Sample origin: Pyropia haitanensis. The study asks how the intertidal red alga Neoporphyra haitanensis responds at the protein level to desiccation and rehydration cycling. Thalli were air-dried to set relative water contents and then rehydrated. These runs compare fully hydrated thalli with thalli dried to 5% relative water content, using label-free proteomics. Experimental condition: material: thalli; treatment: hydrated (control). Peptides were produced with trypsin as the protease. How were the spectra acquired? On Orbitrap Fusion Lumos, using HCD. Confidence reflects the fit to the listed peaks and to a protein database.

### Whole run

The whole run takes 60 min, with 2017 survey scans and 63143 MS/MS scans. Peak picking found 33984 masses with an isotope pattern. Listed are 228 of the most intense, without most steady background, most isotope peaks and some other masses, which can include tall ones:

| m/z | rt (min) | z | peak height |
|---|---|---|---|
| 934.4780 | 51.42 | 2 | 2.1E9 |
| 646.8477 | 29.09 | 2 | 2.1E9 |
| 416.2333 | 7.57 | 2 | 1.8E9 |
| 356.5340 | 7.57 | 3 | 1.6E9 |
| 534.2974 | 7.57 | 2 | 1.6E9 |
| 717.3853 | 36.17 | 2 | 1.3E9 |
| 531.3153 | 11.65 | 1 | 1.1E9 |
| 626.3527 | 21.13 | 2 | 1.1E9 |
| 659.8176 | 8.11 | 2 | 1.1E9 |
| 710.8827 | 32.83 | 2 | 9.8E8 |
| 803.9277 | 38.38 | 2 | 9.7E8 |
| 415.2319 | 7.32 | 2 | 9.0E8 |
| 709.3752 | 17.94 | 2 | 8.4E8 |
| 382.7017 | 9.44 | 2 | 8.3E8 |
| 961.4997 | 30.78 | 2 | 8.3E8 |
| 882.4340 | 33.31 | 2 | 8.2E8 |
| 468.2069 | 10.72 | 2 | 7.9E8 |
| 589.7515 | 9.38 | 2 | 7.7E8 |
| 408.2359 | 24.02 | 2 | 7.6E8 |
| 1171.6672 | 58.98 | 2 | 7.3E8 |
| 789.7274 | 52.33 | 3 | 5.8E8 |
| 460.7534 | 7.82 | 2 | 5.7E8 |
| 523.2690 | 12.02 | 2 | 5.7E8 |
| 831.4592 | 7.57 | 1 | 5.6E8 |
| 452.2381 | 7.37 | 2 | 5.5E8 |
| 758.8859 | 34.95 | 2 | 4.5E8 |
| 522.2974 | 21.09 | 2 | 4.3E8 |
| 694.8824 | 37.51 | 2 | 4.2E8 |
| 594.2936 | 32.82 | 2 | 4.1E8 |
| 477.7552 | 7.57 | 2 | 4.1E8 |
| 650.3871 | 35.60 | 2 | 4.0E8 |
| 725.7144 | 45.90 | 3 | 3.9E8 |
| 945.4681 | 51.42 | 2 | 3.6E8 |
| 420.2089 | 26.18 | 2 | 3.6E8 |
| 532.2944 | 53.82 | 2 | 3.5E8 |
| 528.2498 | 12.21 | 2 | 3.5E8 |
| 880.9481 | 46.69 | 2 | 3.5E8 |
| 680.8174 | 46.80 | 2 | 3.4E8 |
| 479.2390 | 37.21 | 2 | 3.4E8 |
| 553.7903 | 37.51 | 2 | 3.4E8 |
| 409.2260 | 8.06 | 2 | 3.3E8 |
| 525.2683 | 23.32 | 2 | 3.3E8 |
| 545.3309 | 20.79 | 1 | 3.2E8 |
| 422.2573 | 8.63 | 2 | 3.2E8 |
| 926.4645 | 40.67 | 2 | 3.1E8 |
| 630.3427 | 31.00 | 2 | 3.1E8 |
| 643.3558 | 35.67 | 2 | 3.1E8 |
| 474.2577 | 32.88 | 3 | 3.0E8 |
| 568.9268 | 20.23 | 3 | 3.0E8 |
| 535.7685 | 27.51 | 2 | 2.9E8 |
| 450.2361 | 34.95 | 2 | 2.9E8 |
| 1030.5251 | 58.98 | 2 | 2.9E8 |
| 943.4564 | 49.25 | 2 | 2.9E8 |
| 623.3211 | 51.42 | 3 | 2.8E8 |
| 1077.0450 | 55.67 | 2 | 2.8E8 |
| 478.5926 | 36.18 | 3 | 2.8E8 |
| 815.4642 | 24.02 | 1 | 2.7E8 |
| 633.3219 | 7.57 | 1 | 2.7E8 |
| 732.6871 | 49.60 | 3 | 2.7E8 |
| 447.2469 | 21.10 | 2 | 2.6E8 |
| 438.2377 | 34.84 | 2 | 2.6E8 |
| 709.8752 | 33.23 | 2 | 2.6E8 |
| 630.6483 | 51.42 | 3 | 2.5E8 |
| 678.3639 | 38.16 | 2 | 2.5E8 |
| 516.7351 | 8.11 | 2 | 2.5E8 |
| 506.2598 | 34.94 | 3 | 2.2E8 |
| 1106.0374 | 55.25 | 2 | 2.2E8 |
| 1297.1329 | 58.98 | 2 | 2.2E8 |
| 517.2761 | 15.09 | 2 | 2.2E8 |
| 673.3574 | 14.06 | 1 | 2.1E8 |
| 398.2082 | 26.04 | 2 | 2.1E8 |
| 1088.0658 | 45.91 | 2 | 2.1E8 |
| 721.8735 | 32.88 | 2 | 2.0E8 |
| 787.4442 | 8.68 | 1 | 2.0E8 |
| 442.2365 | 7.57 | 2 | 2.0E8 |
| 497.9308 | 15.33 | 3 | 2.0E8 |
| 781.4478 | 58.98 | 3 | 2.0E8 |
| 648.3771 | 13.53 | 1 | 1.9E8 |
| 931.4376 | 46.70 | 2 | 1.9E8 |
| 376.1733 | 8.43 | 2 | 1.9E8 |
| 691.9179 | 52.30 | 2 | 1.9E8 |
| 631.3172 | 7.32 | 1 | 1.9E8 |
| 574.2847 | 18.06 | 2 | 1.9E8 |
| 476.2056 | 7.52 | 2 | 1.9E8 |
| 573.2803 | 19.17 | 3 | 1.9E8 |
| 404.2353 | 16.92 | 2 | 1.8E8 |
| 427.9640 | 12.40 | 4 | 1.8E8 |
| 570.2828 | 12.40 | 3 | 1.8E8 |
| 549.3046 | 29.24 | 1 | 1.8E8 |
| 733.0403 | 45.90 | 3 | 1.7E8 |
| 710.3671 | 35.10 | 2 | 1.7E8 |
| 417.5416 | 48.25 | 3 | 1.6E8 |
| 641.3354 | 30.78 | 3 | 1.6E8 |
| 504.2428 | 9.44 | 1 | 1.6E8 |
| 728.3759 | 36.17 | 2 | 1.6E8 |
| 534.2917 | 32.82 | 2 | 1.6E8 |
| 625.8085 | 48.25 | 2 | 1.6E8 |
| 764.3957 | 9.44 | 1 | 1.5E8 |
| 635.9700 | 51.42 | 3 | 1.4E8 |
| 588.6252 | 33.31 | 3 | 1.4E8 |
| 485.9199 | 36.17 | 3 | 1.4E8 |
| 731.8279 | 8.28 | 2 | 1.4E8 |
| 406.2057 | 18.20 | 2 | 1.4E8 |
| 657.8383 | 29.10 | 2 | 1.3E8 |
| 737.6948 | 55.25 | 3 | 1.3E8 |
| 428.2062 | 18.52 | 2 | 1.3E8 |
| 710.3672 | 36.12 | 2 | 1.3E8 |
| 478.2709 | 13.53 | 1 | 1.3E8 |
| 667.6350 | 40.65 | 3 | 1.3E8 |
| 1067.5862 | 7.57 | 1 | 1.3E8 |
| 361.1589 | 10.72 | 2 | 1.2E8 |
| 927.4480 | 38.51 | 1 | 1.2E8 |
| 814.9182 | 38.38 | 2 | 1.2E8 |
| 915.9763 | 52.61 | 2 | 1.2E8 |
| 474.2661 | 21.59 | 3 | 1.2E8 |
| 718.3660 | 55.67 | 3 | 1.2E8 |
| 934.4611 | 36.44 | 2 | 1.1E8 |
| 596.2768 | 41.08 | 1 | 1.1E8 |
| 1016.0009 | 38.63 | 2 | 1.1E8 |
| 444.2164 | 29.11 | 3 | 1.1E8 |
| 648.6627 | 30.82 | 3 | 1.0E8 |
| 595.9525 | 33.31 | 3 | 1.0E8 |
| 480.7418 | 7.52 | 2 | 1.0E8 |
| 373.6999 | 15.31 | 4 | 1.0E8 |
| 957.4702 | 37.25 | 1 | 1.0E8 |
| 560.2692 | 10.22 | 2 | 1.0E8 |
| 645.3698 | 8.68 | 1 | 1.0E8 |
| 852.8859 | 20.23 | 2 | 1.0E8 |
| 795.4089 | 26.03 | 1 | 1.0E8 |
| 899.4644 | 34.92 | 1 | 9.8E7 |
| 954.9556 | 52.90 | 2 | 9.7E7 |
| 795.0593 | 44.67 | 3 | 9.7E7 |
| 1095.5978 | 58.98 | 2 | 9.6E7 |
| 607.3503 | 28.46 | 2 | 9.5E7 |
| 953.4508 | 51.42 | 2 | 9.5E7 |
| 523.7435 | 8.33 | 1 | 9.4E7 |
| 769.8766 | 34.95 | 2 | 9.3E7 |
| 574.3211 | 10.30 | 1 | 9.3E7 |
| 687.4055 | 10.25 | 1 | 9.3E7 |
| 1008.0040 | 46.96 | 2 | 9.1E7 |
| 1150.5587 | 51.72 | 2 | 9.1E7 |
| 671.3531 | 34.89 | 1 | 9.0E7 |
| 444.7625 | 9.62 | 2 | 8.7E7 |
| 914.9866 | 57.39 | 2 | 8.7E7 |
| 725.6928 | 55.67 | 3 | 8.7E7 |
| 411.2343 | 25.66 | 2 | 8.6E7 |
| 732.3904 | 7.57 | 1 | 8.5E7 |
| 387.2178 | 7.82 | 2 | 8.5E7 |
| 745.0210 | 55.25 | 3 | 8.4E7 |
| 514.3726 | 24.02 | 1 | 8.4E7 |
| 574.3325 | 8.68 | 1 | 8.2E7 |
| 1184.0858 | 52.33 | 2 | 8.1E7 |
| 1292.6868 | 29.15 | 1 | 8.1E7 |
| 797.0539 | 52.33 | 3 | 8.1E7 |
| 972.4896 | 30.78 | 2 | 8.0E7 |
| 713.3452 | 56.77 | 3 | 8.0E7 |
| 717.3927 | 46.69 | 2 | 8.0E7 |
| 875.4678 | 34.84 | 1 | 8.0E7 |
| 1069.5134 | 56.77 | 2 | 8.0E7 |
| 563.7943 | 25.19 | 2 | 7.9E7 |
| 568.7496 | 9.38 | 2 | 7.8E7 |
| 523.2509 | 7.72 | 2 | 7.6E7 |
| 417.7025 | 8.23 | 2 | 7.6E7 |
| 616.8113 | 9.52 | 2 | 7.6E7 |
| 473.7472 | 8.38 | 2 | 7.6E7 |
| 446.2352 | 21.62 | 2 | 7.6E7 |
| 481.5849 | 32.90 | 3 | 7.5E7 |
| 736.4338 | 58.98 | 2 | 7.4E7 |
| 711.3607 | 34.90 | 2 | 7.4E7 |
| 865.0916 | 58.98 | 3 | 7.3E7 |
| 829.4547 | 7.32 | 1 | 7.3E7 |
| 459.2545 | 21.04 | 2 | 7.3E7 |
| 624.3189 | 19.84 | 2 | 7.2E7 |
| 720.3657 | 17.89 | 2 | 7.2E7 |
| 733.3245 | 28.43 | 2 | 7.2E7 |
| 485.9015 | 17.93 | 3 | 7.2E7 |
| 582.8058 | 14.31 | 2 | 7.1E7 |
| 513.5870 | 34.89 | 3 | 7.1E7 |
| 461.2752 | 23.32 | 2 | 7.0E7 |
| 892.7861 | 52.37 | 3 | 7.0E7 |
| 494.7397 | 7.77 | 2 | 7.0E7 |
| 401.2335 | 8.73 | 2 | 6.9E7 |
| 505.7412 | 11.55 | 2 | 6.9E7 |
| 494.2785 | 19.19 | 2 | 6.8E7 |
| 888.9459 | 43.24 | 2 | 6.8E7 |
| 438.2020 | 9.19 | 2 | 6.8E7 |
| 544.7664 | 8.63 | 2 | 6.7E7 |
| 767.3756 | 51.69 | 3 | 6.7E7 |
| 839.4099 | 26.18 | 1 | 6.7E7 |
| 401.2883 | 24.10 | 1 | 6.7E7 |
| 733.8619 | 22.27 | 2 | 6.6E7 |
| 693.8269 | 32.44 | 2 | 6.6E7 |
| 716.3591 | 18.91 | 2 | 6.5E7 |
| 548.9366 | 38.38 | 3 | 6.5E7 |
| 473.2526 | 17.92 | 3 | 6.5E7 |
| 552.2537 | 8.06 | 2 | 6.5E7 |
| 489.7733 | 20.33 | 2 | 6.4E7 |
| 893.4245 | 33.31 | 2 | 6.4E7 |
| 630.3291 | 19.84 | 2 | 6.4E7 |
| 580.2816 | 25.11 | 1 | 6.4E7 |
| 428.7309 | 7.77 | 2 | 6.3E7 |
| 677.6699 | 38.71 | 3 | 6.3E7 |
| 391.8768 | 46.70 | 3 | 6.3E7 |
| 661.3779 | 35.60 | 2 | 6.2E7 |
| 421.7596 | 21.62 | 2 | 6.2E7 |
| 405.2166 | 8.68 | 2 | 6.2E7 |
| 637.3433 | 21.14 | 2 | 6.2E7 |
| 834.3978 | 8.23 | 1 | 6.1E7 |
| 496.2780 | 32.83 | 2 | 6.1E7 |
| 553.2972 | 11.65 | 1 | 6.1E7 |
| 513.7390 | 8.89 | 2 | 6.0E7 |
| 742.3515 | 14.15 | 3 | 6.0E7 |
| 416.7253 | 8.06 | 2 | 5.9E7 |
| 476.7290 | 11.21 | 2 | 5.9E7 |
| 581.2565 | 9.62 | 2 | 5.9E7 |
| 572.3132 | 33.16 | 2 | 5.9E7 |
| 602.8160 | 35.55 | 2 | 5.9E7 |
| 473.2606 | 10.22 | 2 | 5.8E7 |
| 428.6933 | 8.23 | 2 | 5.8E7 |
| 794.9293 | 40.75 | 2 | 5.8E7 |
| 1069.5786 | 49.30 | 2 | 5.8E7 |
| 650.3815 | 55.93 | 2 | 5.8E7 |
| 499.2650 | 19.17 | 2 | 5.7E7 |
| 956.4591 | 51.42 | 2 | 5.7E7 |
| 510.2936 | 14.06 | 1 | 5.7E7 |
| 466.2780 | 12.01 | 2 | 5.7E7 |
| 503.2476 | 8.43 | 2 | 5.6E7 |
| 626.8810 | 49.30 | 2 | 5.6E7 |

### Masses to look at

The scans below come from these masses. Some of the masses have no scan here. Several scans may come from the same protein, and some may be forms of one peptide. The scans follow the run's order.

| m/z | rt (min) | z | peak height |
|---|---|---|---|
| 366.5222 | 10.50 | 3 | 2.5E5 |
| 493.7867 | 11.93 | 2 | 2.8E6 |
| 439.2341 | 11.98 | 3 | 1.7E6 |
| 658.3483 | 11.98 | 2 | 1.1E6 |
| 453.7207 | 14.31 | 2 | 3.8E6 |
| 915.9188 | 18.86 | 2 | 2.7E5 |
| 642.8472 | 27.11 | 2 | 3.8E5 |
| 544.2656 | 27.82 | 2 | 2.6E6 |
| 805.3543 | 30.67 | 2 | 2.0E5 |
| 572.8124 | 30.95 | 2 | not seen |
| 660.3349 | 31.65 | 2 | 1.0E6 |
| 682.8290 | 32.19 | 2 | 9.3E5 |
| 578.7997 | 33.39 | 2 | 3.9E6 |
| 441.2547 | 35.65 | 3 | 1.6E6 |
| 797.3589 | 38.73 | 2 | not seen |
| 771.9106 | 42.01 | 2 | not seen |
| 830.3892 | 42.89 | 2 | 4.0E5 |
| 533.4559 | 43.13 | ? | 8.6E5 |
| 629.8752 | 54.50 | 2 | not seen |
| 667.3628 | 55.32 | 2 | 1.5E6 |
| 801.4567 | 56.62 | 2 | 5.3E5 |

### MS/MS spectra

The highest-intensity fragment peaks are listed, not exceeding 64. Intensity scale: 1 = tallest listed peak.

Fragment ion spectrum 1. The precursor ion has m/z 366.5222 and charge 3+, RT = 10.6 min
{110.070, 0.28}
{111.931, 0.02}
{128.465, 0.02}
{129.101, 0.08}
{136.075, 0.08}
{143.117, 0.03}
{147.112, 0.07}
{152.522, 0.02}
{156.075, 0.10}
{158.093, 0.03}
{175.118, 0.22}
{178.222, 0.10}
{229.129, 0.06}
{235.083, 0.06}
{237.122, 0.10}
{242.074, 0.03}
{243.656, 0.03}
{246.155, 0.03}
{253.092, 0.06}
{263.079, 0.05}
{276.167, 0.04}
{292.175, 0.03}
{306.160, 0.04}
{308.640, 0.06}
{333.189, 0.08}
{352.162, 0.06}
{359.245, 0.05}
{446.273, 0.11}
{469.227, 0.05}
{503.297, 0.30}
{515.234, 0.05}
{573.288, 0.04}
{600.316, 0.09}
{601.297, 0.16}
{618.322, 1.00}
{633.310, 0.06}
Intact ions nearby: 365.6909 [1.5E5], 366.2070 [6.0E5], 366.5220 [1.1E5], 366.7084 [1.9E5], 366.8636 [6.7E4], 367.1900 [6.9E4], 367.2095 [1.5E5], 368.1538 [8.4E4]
Ion assignments: 175.118 -> y1 +R, 333.189 -> y3 +TG, 446.273 -> y4 +L, 253.092 -> b2 +HD, 352.162 -> b3 +V, 515.234 -> b4 +Y, 158.093 -> y1-NH3, 235.083 -> b2-H2O, 110.070 -> imm(H), 136.075 -> imm(Y)
Interpretation: HDVYHLTGR
Estimated confidence: 0.90

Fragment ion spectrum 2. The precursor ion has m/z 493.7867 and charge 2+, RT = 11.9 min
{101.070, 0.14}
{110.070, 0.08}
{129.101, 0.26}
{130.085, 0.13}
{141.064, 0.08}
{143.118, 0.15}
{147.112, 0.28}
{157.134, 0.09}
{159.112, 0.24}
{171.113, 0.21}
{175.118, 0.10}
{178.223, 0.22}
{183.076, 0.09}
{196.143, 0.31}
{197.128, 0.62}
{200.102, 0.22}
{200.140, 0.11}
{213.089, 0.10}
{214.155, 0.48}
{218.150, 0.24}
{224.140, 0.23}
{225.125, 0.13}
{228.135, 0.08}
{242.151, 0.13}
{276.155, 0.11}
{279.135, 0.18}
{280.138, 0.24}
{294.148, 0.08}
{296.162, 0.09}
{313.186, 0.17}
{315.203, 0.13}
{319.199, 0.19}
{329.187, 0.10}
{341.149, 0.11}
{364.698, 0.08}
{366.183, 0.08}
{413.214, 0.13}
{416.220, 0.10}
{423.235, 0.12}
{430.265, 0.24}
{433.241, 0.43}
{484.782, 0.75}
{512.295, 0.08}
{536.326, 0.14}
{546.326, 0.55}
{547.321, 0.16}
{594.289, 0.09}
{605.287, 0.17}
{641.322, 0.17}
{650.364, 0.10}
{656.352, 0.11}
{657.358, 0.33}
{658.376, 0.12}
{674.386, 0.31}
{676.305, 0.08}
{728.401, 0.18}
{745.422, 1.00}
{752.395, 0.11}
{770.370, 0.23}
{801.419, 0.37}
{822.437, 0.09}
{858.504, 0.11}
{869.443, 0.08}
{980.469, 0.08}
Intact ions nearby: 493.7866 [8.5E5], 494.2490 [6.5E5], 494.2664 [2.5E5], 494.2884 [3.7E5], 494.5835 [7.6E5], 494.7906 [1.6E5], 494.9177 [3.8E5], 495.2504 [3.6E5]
Ion assignments: 147.112 -> y1 +K, 218.150 -> y2 +A, 319.199 -> y3 +T, 433.241 -> y4 +N, 546.326 -> y5 +I, 674.386 -> y6 +Q, 745.422 -> y7 +A, 858.504 -> y8 +L, 242.151 -> b2 +QL, 313.186 -> b3 +A, 129.101 -> y1-H2O, 130.085 -> y1-NH3, 200.140 -> y2-H2O, 416.220 -> y4-NH3, 657.358 -> y6-NH3, 329.187 -> y6-NH3^2, 728.401 -> y7-NH3, 364.698 -> y7-NH3^2, 224.140 -> b2-H2O, 225.125 -> b2-NH3, 296.162 -> b3-NH3, 423.235 -> b4-H2O, 536.326 -> b5-H2O, 650.364 -> b6-H2O, 752.395 -> b7-NH3, 101.070 -> a1, 214.155 -> a2, 484.782 -> prec-H2O^2, 200.102 -> internal AQ, 228.135 -> internal IN
Interpretation: QLAQINTAK
Estimated confidence: 0.99
Probably mixed in: VATPDQVEEVHEK/3 at m/z 494.25, with 171.113 -> b2, 276.155 -> y2, 413.214 -> y3, 641.322 -> y5, 770.370 -> y6, 869.443 -> y7

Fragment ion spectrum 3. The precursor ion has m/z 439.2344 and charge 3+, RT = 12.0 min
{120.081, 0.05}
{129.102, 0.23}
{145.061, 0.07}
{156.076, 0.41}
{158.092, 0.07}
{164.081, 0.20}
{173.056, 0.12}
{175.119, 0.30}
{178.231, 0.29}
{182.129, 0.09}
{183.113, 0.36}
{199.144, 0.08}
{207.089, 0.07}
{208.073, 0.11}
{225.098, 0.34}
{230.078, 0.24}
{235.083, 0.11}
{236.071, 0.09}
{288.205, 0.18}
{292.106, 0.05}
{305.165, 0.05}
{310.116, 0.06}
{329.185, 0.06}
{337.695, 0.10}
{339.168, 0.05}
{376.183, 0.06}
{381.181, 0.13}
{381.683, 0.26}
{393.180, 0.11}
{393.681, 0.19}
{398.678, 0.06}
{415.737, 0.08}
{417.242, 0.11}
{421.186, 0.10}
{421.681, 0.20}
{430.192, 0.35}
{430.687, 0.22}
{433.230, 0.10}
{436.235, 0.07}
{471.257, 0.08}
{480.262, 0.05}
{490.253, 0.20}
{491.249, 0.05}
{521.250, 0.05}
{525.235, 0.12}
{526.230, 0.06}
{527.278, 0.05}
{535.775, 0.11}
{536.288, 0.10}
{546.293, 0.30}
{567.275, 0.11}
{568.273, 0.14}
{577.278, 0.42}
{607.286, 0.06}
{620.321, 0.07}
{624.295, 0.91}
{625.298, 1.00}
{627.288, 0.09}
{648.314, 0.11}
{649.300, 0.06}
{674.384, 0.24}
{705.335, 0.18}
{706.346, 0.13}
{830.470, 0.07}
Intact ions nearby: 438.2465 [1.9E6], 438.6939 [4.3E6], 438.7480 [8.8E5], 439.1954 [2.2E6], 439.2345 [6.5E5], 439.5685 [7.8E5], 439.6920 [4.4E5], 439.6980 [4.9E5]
Ion assignments: 175.119 -> y1 +R, 288.205 -> y2 +L, 417.242 -> y3 +E, 546.293 -> y4 +E, 674.384 -> y5 +K, 337.695 -> y5^2, 830.470 -> y7 +GV, 415.737 -> y7^2, 480.262 -> y8^2 +E, 158.092 -> y1-NH3, 471.257 -> y8-H2O^2, 535.775 -> y9-H2O^2, 339.168 -> b3-H2O, 525.235 -> b5-H2O, 624.295 -> b6-H2O, 329.185 -> a3, 433.230 -> prec-H2O^3
Interpretation: QVEEGVKEELR
Estimated confidence: 0.99

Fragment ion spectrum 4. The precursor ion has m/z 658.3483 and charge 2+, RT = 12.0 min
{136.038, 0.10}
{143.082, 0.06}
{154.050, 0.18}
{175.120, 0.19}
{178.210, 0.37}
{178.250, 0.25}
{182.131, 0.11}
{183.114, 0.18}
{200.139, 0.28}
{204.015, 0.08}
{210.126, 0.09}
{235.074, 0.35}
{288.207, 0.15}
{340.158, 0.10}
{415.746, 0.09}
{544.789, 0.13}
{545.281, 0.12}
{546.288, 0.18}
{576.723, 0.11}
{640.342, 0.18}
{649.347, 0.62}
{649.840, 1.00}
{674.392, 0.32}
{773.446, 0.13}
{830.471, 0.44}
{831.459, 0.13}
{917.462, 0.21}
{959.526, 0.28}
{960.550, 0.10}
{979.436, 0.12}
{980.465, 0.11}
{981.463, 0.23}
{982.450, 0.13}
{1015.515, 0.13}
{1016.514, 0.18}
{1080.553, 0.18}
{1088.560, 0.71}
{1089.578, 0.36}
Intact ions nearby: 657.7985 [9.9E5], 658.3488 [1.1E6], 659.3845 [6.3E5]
Same neutral mass as scan 3, at another charge and at about the same time. Shared peaks include that scan's y1, y2, y4, y5, y7 and y7^2.
Ion assignments: 175.120 -> y1 +R, 288.207 -> y2 +L, 546.288 -> y4 +EE, 674.392 -> y5 +K, 773.446 -> y6 +V, 830.471 -> y7 +G, 415.746 -> y7^2, 959.526 -> y8 +E, 1088.560 -> y9 +E, 544.789 -> y9^2, 210.126 -> b2-H2O, 340.158 -> b3-NH3, 200.139 -> a2, 649.347 -> prec-H2O^2, 649.840 -> prec-NH3^2
Interpretation: QVEEGVKEELR
Estimated confidence: 0.99

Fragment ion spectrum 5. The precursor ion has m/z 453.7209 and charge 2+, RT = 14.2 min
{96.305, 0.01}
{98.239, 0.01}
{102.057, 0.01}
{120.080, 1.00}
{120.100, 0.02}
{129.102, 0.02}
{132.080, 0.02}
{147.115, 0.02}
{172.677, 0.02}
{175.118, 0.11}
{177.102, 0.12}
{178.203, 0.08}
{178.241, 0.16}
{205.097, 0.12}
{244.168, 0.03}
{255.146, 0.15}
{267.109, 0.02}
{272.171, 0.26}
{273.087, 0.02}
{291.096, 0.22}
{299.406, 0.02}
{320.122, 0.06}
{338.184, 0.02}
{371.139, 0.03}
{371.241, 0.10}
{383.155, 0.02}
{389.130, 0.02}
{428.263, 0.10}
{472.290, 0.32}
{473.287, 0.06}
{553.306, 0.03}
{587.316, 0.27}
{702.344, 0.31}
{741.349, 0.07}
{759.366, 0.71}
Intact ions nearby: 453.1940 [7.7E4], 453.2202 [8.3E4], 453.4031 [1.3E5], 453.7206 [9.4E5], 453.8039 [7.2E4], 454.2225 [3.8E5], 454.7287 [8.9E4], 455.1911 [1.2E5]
Ion assignments: 175.118 -> y1 +R, 272.171 -> y2 +P, 371.241 -> y3 +V, 472.290 -> y4 +T, 587.316 -> y5 +D, 702.344 -> y6 +D, 759.366 -> y7 +G, 205.097 -> b2 +FG, 320.122 -> b3 +D, 255.146 -> y2-NH3, 741.349 -> y7-H2O, 177.102 -> a2, 389.130 -> internal GDDT, 120.080 -> imm(F)
Interpretation: FGDDTVPR
Estimated confidence: 0.99

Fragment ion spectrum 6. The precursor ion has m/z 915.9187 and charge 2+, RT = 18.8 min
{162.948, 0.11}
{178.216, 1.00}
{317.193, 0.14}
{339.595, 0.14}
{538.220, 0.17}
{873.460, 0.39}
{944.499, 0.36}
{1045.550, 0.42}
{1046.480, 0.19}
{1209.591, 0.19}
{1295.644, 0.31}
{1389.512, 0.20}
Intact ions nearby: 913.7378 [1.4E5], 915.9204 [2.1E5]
Ion assignments: 873.460 -> y9, 944.499 -> y10 +A, 1045.550 -> y11 +T, 1295.644 -> y13 +SY
Interpretation: DEYGASYTAGGATQNAVR
Estimated confidence: 0.60

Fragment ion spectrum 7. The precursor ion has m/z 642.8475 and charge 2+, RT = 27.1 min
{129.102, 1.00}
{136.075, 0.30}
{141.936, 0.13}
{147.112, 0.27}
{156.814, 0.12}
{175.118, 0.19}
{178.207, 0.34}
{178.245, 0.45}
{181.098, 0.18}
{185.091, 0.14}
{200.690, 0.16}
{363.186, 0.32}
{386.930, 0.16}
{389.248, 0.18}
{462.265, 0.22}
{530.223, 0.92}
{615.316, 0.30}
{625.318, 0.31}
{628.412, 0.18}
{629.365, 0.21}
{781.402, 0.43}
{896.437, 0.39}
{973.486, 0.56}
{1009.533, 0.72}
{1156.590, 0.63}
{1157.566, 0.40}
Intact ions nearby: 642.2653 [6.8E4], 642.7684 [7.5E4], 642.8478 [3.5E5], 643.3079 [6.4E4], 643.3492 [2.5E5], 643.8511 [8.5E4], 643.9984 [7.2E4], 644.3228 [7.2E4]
Ion assignments: 147.112 -> y1 +K, 363.186 -> y3 +SE, 462.265 -> y4 +V, 625.318 -> y5 +Y, 781.402 -> y7 +GV, 896.437 -> y8 +D, 1156.590 -> y10 +FL, 389.248 -> b3 +KFL, 1009.533 -> b9, 129.102 -> y1-H2O, 136.075 -> imm(Y)
Interpretation: KFLDGVYVSEK
Estimated confidence: 0.99

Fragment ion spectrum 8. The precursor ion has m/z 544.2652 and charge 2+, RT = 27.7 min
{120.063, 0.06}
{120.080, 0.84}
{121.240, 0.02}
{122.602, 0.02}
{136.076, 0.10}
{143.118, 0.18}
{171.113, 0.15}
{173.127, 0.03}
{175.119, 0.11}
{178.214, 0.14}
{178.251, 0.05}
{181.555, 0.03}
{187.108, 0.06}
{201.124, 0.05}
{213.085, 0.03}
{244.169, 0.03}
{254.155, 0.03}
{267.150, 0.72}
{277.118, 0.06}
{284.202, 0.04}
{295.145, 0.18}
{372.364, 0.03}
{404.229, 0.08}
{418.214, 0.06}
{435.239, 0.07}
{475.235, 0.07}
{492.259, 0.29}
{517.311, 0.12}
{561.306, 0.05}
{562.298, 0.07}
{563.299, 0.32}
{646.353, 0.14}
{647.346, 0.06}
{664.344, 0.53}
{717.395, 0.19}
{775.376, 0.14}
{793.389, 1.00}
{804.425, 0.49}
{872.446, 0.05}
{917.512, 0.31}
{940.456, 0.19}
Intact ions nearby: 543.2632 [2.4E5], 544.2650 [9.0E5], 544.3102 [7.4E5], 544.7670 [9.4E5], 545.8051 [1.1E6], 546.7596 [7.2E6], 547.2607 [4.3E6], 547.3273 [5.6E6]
Ion assignments: 175.119 -> y1 +R, 435.239 -> y3 +PY, 492.259 -> y4 +G, 563.299 -> y5 +A, 664.344 -> y6 +T, 793.389 -> y7 +E, 940.456 -> y8 +F, 295.145 -> b2 +FF, 418.214 -> y3-NH3, 475.235 -> y4-NH3, 775.376 -> y7-H2O, 267.150 -> a2, 277.118 -> internal FE, 120.080 -> imm(F), 136.076 -> imm(Y)
Interpretation: FFETAGPYR
Estimated confidence: 0.99

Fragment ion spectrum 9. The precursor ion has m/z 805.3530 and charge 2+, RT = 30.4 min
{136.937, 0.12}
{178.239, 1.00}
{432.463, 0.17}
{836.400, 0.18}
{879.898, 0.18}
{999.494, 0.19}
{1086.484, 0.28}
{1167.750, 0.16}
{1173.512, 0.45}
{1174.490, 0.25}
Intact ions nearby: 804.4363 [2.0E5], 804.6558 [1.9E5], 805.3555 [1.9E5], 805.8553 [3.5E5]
Ion assignments: 836.400 -> y7, 1086.484 -> y9 +SY, 1173.512 -> y10 +S
Interpretation: FAAM[Oxidation]SSYNDEGVFR
Estimated confidence: 0.60

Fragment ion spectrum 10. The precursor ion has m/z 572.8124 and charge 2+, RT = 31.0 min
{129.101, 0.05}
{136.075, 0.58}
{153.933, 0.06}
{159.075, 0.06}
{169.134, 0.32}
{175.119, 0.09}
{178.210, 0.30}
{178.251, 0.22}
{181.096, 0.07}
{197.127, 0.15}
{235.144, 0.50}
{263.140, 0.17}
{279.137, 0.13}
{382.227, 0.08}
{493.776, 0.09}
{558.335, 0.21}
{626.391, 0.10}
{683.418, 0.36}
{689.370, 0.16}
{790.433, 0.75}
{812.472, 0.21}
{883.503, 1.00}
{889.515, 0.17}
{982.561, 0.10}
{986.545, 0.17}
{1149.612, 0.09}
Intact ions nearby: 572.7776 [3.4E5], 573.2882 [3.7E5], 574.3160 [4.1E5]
Ion assignments: 175.119 -> y1 +R, 558.335 -> y5, 689.370 -> y6 +M, 790.433 -> y7 +T, 986.545 -> y9 +PV, 493.776 -> y9^2, 159.075 -> b2 +GT
Interpretation: GTPVTMGNVLR
Estimated confidence: 0.95

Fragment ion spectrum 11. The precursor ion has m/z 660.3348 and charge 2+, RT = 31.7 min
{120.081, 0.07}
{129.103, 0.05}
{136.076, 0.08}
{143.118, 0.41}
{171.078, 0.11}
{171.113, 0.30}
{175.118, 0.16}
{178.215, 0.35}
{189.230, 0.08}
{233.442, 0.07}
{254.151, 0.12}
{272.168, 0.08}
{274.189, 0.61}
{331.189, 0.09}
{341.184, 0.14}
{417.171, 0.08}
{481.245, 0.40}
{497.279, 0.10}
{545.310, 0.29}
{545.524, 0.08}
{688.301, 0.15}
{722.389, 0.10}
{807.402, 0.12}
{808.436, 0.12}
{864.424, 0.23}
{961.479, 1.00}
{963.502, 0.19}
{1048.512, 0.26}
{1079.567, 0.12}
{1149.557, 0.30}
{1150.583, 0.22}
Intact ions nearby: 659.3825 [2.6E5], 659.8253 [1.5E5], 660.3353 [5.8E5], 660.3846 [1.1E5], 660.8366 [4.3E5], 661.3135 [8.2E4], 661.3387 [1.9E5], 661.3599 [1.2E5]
Ion assignments: 175.118 -> y1 +R, 274.189 -> y2 +V, 545.310 -> y5 +VGD, 807.402 -> y7 +FD, 864.424 -> y8 +G, 961.479 -> y9 +P, 481.245 -> y9^2, 1048.512 -> y10 +S, 1149.557 -> y11 +T, 171.113 -> b2 +AV, 254.151 -> b3-H2O, 341.184 -> b4-H2O, 143.118 -> a2, 120.081 -> imm(F)
Interpretation: AVTSPGFDVGDVR
Estimated confidence: 0.99

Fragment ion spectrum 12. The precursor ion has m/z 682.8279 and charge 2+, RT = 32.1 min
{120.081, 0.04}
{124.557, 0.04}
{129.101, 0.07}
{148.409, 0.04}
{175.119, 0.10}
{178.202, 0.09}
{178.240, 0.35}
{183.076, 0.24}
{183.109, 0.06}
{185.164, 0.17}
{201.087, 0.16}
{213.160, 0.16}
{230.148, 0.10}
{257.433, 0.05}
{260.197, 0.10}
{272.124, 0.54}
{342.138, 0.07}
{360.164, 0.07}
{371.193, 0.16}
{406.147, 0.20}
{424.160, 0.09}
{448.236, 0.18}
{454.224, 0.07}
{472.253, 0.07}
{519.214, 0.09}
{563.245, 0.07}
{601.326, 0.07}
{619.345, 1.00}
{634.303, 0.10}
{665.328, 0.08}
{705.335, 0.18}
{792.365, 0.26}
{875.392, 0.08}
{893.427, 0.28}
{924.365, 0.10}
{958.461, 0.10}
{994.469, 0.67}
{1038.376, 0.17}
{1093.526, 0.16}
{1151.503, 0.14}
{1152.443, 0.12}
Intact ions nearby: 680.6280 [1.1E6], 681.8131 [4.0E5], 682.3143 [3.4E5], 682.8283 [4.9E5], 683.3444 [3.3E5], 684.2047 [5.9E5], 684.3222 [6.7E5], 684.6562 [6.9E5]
Ion assignments: 175.119 -> y1 +R, 448.236 -> y4 +AMA, 634.303 -> y6 +AD, 705.335 -> y7 +A, 792.365 -> y8 +S, 893.427 -> y9 +T, 994.469 -> y10 +T, 1093.526 -> y11 +V, 201.087 -> b2 +[Acetyl]-SA, 272.124 -> b3 +A, 371.193 -> b4 +V, 360.164 -> y3-NH3, 875.392 -> y9-H2O, 183.076 -> b2-H2O, 454.224 -> b5-H2O
Interpretation: [Acetyl]-SAAVTTSAADAMAR
Estimated confidence: 0.99

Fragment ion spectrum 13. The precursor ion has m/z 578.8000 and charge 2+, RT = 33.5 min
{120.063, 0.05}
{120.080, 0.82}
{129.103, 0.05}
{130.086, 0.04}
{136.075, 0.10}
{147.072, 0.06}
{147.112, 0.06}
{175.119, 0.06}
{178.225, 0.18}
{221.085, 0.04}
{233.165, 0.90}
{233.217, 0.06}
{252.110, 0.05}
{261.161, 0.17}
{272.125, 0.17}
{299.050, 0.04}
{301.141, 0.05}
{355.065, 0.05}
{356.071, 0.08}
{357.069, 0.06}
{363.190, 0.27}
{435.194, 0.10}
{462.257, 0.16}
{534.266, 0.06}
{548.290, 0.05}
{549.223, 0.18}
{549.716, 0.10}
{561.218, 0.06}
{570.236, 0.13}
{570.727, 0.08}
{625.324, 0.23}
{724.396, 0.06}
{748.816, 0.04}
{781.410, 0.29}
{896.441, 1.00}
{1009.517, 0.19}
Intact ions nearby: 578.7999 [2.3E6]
Compared with scan 7, the neutral mass is about 128.10 Da lighter. The peaks in common include that scan's y1, y3, y4, y5, y7 and y8.
Ion assignments: 147.112 -> y1 +K, 363.190 -> y3 +SE, 462.257 -> y4 +V, 625.324 -> y5 +Y, 724.396 -> y6 +V, 781.410 -> y7 +G, 896.441 -> y8 +D, 1009.517 -> y9 +L, 261.161 -> b2 +FL, 129.103 -> y1-H2O, 130.086 -> y1-NH3, 233.165 -> a2, 272.125 -> internal DGV, 120.080 -> imm(F), 136.075 -> imm(Y)
Interpretation: FLDGVYVSEK
Estimated confidence: 0.99

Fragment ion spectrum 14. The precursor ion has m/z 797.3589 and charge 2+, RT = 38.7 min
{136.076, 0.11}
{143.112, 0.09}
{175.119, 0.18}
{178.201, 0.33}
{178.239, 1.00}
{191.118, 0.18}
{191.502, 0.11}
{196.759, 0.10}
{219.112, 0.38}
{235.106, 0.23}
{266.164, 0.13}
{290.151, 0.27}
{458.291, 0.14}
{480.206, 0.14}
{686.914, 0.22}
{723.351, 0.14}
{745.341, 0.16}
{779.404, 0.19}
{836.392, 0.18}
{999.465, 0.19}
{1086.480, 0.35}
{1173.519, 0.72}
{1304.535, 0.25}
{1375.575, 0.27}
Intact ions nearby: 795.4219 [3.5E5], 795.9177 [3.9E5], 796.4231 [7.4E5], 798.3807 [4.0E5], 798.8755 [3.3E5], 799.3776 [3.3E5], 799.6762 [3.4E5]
Ion assignments: 175.119 -> y1 +R, 836.392 -> y7, 999.465 -> y8 +Y, 1086.480 -> y9 +S, 1173.519 -> y10 +S, 1304.535 -> y11 +M, 1375.575 -> y12 +A, 219.112 -> b2 +FA, 290.151 -> b3 +A, 191.118 -> a2, 136.076 -> imm(Y)
Interpretation: FAAMSSYNDEGVFR
Estimated confidence: 0.99

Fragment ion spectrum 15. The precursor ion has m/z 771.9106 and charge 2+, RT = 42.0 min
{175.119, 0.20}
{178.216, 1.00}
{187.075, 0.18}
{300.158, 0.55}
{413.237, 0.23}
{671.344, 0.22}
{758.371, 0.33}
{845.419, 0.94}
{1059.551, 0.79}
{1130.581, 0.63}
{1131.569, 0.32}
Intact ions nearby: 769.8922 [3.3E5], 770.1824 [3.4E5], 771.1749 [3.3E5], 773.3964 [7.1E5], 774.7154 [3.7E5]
Ion assignments: 175.119 -> y1 +R, 671.344 -> y6, 758.371 -> y7 +S, 845.419 -> y8 +S, 1059.551 -> y10 +TL, 1130.581 -> y11 +A, 187.075 -> b2 +DA, 300.158 -> b3 +L, 413.237 -> b4 +L
Interpretation: DALLATLSSPEQAAR
Estimated confidence: 0.99

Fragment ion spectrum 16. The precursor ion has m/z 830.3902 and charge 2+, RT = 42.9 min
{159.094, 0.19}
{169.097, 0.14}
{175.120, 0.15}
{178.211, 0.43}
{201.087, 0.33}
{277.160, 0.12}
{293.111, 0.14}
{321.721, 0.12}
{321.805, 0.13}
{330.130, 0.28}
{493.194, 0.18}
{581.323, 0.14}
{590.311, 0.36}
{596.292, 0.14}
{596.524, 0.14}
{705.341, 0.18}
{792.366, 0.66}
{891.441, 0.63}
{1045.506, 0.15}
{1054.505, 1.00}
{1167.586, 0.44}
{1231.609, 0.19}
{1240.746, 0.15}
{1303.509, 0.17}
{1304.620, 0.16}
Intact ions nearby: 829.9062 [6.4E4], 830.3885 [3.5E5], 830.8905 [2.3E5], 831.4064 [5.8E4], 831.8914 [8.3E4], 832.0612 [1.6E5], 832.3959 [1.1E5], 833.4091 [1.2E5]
Ion assignments: 175.120 -> y1 +R, 590.311 -> y4 +WQT, 705.341 -> y5 +D, 792.366 -> y6 +S, 891.441 -> y7 +V, 1054.505 -> y8 +Y, 1167.586 -> y9 +L, 201.087 -> b2 +AE, 330.130 -> b3 +E, 493.194 -> b4 +Y, 159.094 -> imm(W)
Interpretation: AEEYLYVSDWQTR
Estimated confidence: 0.99

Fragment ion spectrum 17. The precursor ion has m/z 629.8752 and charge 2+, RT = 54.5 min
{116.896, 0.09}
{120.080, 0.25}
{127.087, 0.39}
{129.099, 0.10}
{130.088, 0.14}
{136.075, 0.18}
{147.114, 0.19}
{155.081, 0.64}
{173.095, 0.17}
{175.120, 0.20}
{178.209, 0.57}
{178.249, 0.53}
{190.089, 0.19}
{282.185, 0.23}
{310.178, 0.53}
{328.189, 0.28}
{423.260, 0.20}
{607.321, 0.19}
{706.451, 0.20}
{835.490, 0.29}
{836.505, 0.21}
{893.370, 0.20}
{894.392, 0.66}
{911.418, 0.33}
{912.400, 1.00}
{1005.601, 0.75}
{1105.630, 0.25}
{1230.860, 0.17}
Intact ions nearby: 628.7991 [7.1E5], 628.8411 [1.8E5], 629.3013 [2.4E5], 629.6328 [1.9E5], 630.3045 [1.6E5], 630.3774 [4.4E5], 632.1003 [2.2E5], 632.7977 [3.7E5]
Ion assignments: 147.114 -> y1 +K, 310.178 -> y2 +Y, 423.260 -> y3 +I, 706.451 -> y6 +GLL, 835.490 -> y7 +E, 1005.601 -> y9 +GL, 155.081 -> b2 +GP, 130.088 -> y1-NH3, 127.087 -> a2, 136.075 -> imm(Y)
Interpretation: GPVGLEGLLIYK
Estimated confidence: 0.99

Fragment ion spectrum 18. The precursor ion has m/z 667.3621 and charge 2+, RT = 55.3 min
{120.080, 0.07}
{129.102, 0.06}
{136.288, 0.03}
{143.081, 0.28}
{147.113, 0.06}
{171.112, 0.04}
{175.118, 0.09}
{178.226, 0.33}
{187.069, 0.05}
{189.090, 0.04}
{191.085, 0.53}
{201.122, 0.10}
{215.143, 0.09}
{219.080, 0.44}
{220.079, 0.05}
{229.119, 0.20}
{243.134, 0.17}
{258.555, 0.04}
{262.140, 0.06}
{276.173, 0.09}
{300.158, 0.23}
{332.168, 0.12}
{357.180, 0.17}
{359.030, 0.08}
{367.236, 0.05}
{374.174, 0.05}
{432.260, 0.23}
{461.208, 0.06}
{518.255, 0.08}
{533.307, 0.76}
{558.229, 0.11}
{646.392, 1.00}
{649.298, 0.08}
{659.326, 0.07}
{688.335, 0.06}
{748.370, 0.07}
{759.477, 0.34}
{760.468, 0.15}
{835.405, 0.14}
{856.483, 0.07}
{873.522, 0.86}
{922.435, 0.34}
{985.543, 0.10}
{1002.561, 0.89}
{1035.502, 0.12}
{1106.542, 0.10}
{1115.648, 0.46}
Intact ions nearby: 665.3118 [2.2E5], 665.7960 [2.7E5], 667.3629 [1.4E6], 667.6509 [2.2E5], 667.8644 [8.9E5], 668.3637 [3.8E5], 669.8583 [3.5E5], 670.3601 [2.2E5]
Ion assignments: none made
Interpretation: unassigned

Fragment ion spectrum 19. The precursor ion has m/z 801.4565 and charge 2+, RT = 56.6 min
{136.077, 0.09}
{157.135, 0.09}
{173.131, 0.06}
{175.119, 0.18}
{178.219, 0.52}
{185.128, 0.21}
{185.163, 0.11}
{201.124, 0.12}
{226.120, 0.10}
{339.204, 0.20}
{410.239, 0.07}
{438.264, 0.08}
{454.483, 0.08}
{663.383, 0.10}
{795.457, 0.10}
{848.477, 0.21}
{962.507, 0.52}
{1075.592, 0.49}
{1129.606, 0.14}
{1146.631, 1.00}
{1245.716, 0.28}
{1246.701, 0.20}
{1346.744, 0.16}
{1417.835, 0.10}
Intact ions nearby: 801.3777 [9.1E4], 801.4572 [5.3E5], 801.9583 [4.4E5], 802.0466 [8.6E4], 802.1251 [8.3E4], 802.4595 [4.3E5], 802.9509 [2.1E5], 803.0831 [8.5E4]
Ion assignments: 175.119 -> y1 +R, 663.383 -> y5, 962.507 -> y8 +NNA, 1075.592 -> y9 +L, 1146.631 -> y10 +A, 1346.744 -> y12 +TV, 185.128 -> b2 +LA, 1129.606 -> y10-NH3, 339.204 -> b4-H2O, 157.135 -> a2, 201.124 -> internal TV
Interpretation: LAATVALNNALEFVR
Estimated confidence: 0.99

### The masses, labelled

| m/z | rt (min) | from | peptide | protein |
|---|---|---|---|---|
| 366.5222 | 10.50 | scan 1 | HDVYHLTGR | Uncharacterized protein (A0ACC3BU13) |
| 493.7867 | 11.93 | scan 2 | QLAQINTAK | Uncharacterized protein (A0ACC3BIV8) |
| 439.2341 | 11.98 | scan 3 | QVEEGVKEELR | Uncharacterized protein (A0ACC3BU13) |
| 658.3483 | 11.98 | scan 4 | QVEEGVKEELR | Uncharacterized protein (A0ACC3BU13) |
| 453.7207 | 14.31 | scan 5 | FGDDTVPR | Uncharacterized protein (A0ACC3C0T7) |
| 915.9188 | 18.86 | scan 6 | DEYGASYTAGGATQNAVR (uncertain) | Uncharacterized protein (A0ACC3C366), if the peptide is right |
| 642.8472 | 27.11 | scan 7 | KFLDGVYVSEK | Uncharacterized protein (A0ACC3BIV8) |
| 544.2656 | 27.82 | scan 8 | FFETAGPYR | Uncharacterized protein (A0ACC3C0T7) |
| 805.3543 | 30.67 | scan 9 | FAAM[Oxidation]SSYNDEGVFR (uncertain) | Uncharacterized protein (A0ACC3BU13), if the peptide is right |
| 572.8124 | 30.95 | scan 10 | GTPVTMGNVLR | Uncharacterized protein (A0ACC3BUL9) |
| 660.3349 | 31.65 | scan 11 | AVTSPGFDVGDVR | Uncharacterized protein (A0ACC3C034) |
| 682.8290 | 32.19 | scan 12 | [Acetyl]-SAAVTTSAADAMAR | Uncharacterized protein (A0ACC3BUL9) |
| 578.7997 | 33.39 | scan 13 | FLDGVYVSEK | Uncharacterized protein (A0ACC3BIV8) |
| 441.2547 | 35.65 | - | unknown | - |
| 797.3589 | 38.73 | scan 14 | FAAMSSYNDEGVFR | Uncharacterized protein (A0ACC3BU13) |
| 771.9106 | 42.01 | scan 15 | DALLATLSSPEQAAR | Uncharacterized protein (A0ACC3BMY2) |
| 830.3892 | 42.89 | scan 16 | AEEYLYVSDWQTR | Uncharacterized protein (A0ACC3C034) |
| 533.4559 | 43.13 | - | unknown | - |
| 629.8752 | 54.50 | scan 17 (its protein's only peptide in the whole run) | GPVGLEGLLIYK | Uncharacterized protein (A0ACC3BLL9) (rests on one peptide) |
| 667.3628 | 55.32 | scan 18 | unknown | - |
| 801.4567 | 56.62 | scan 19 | LAATVALNNALEFVR | Uncharacterized protein (A0ACC3BMY2) |

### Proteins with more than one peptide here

- Scans 1, 3, 4 and 14: 3 peptides of Uncharacterized protein (I4F81_003829, A0ACC3BU13, Pyropia yezoensis). These scans cover residues 246-268 and 272-282 of its 431 residues. Scan 9 may belong here too.
- Scans 2, 7 and 13: 3 peptides of Uncharacterized protein (I4F81_000498, A0ACC3BIV8, Pyropia yezoensis). These scans cover residues 65-73 and 173-183 of its 191 residues.
- Scans 5 and 8: 2 peptides of Uncharacterized protein (I4F81_006313, A0ACC3C0T7, Pyropia yezoensis). These scans cover residues 120-128 and 177-184 of its 321 residues.
- Scans 10 and 12: 2 peptides of Uncharacterized protein (I4F81_004163, A0ACC3BUL9, Pyropia yezoensis). These scans cover residues 2-15 and 118-128 of its 597 residues.
- Scans 11 and 16: 2 peptides of Uncharacterized protein (I4F81_006044, A0ACC3C034, Pyropia yezoensis). These scans cover residues 257-269 and 598-610 of its 729 residues.
- Scans 15 and 19: 2 peptides of Uncharacterized protein (I4F81_001572, A0ACC3BMY2, Pyropia yezoensis). These scans cover residues 94-108 and 217-231 of its 933 residues.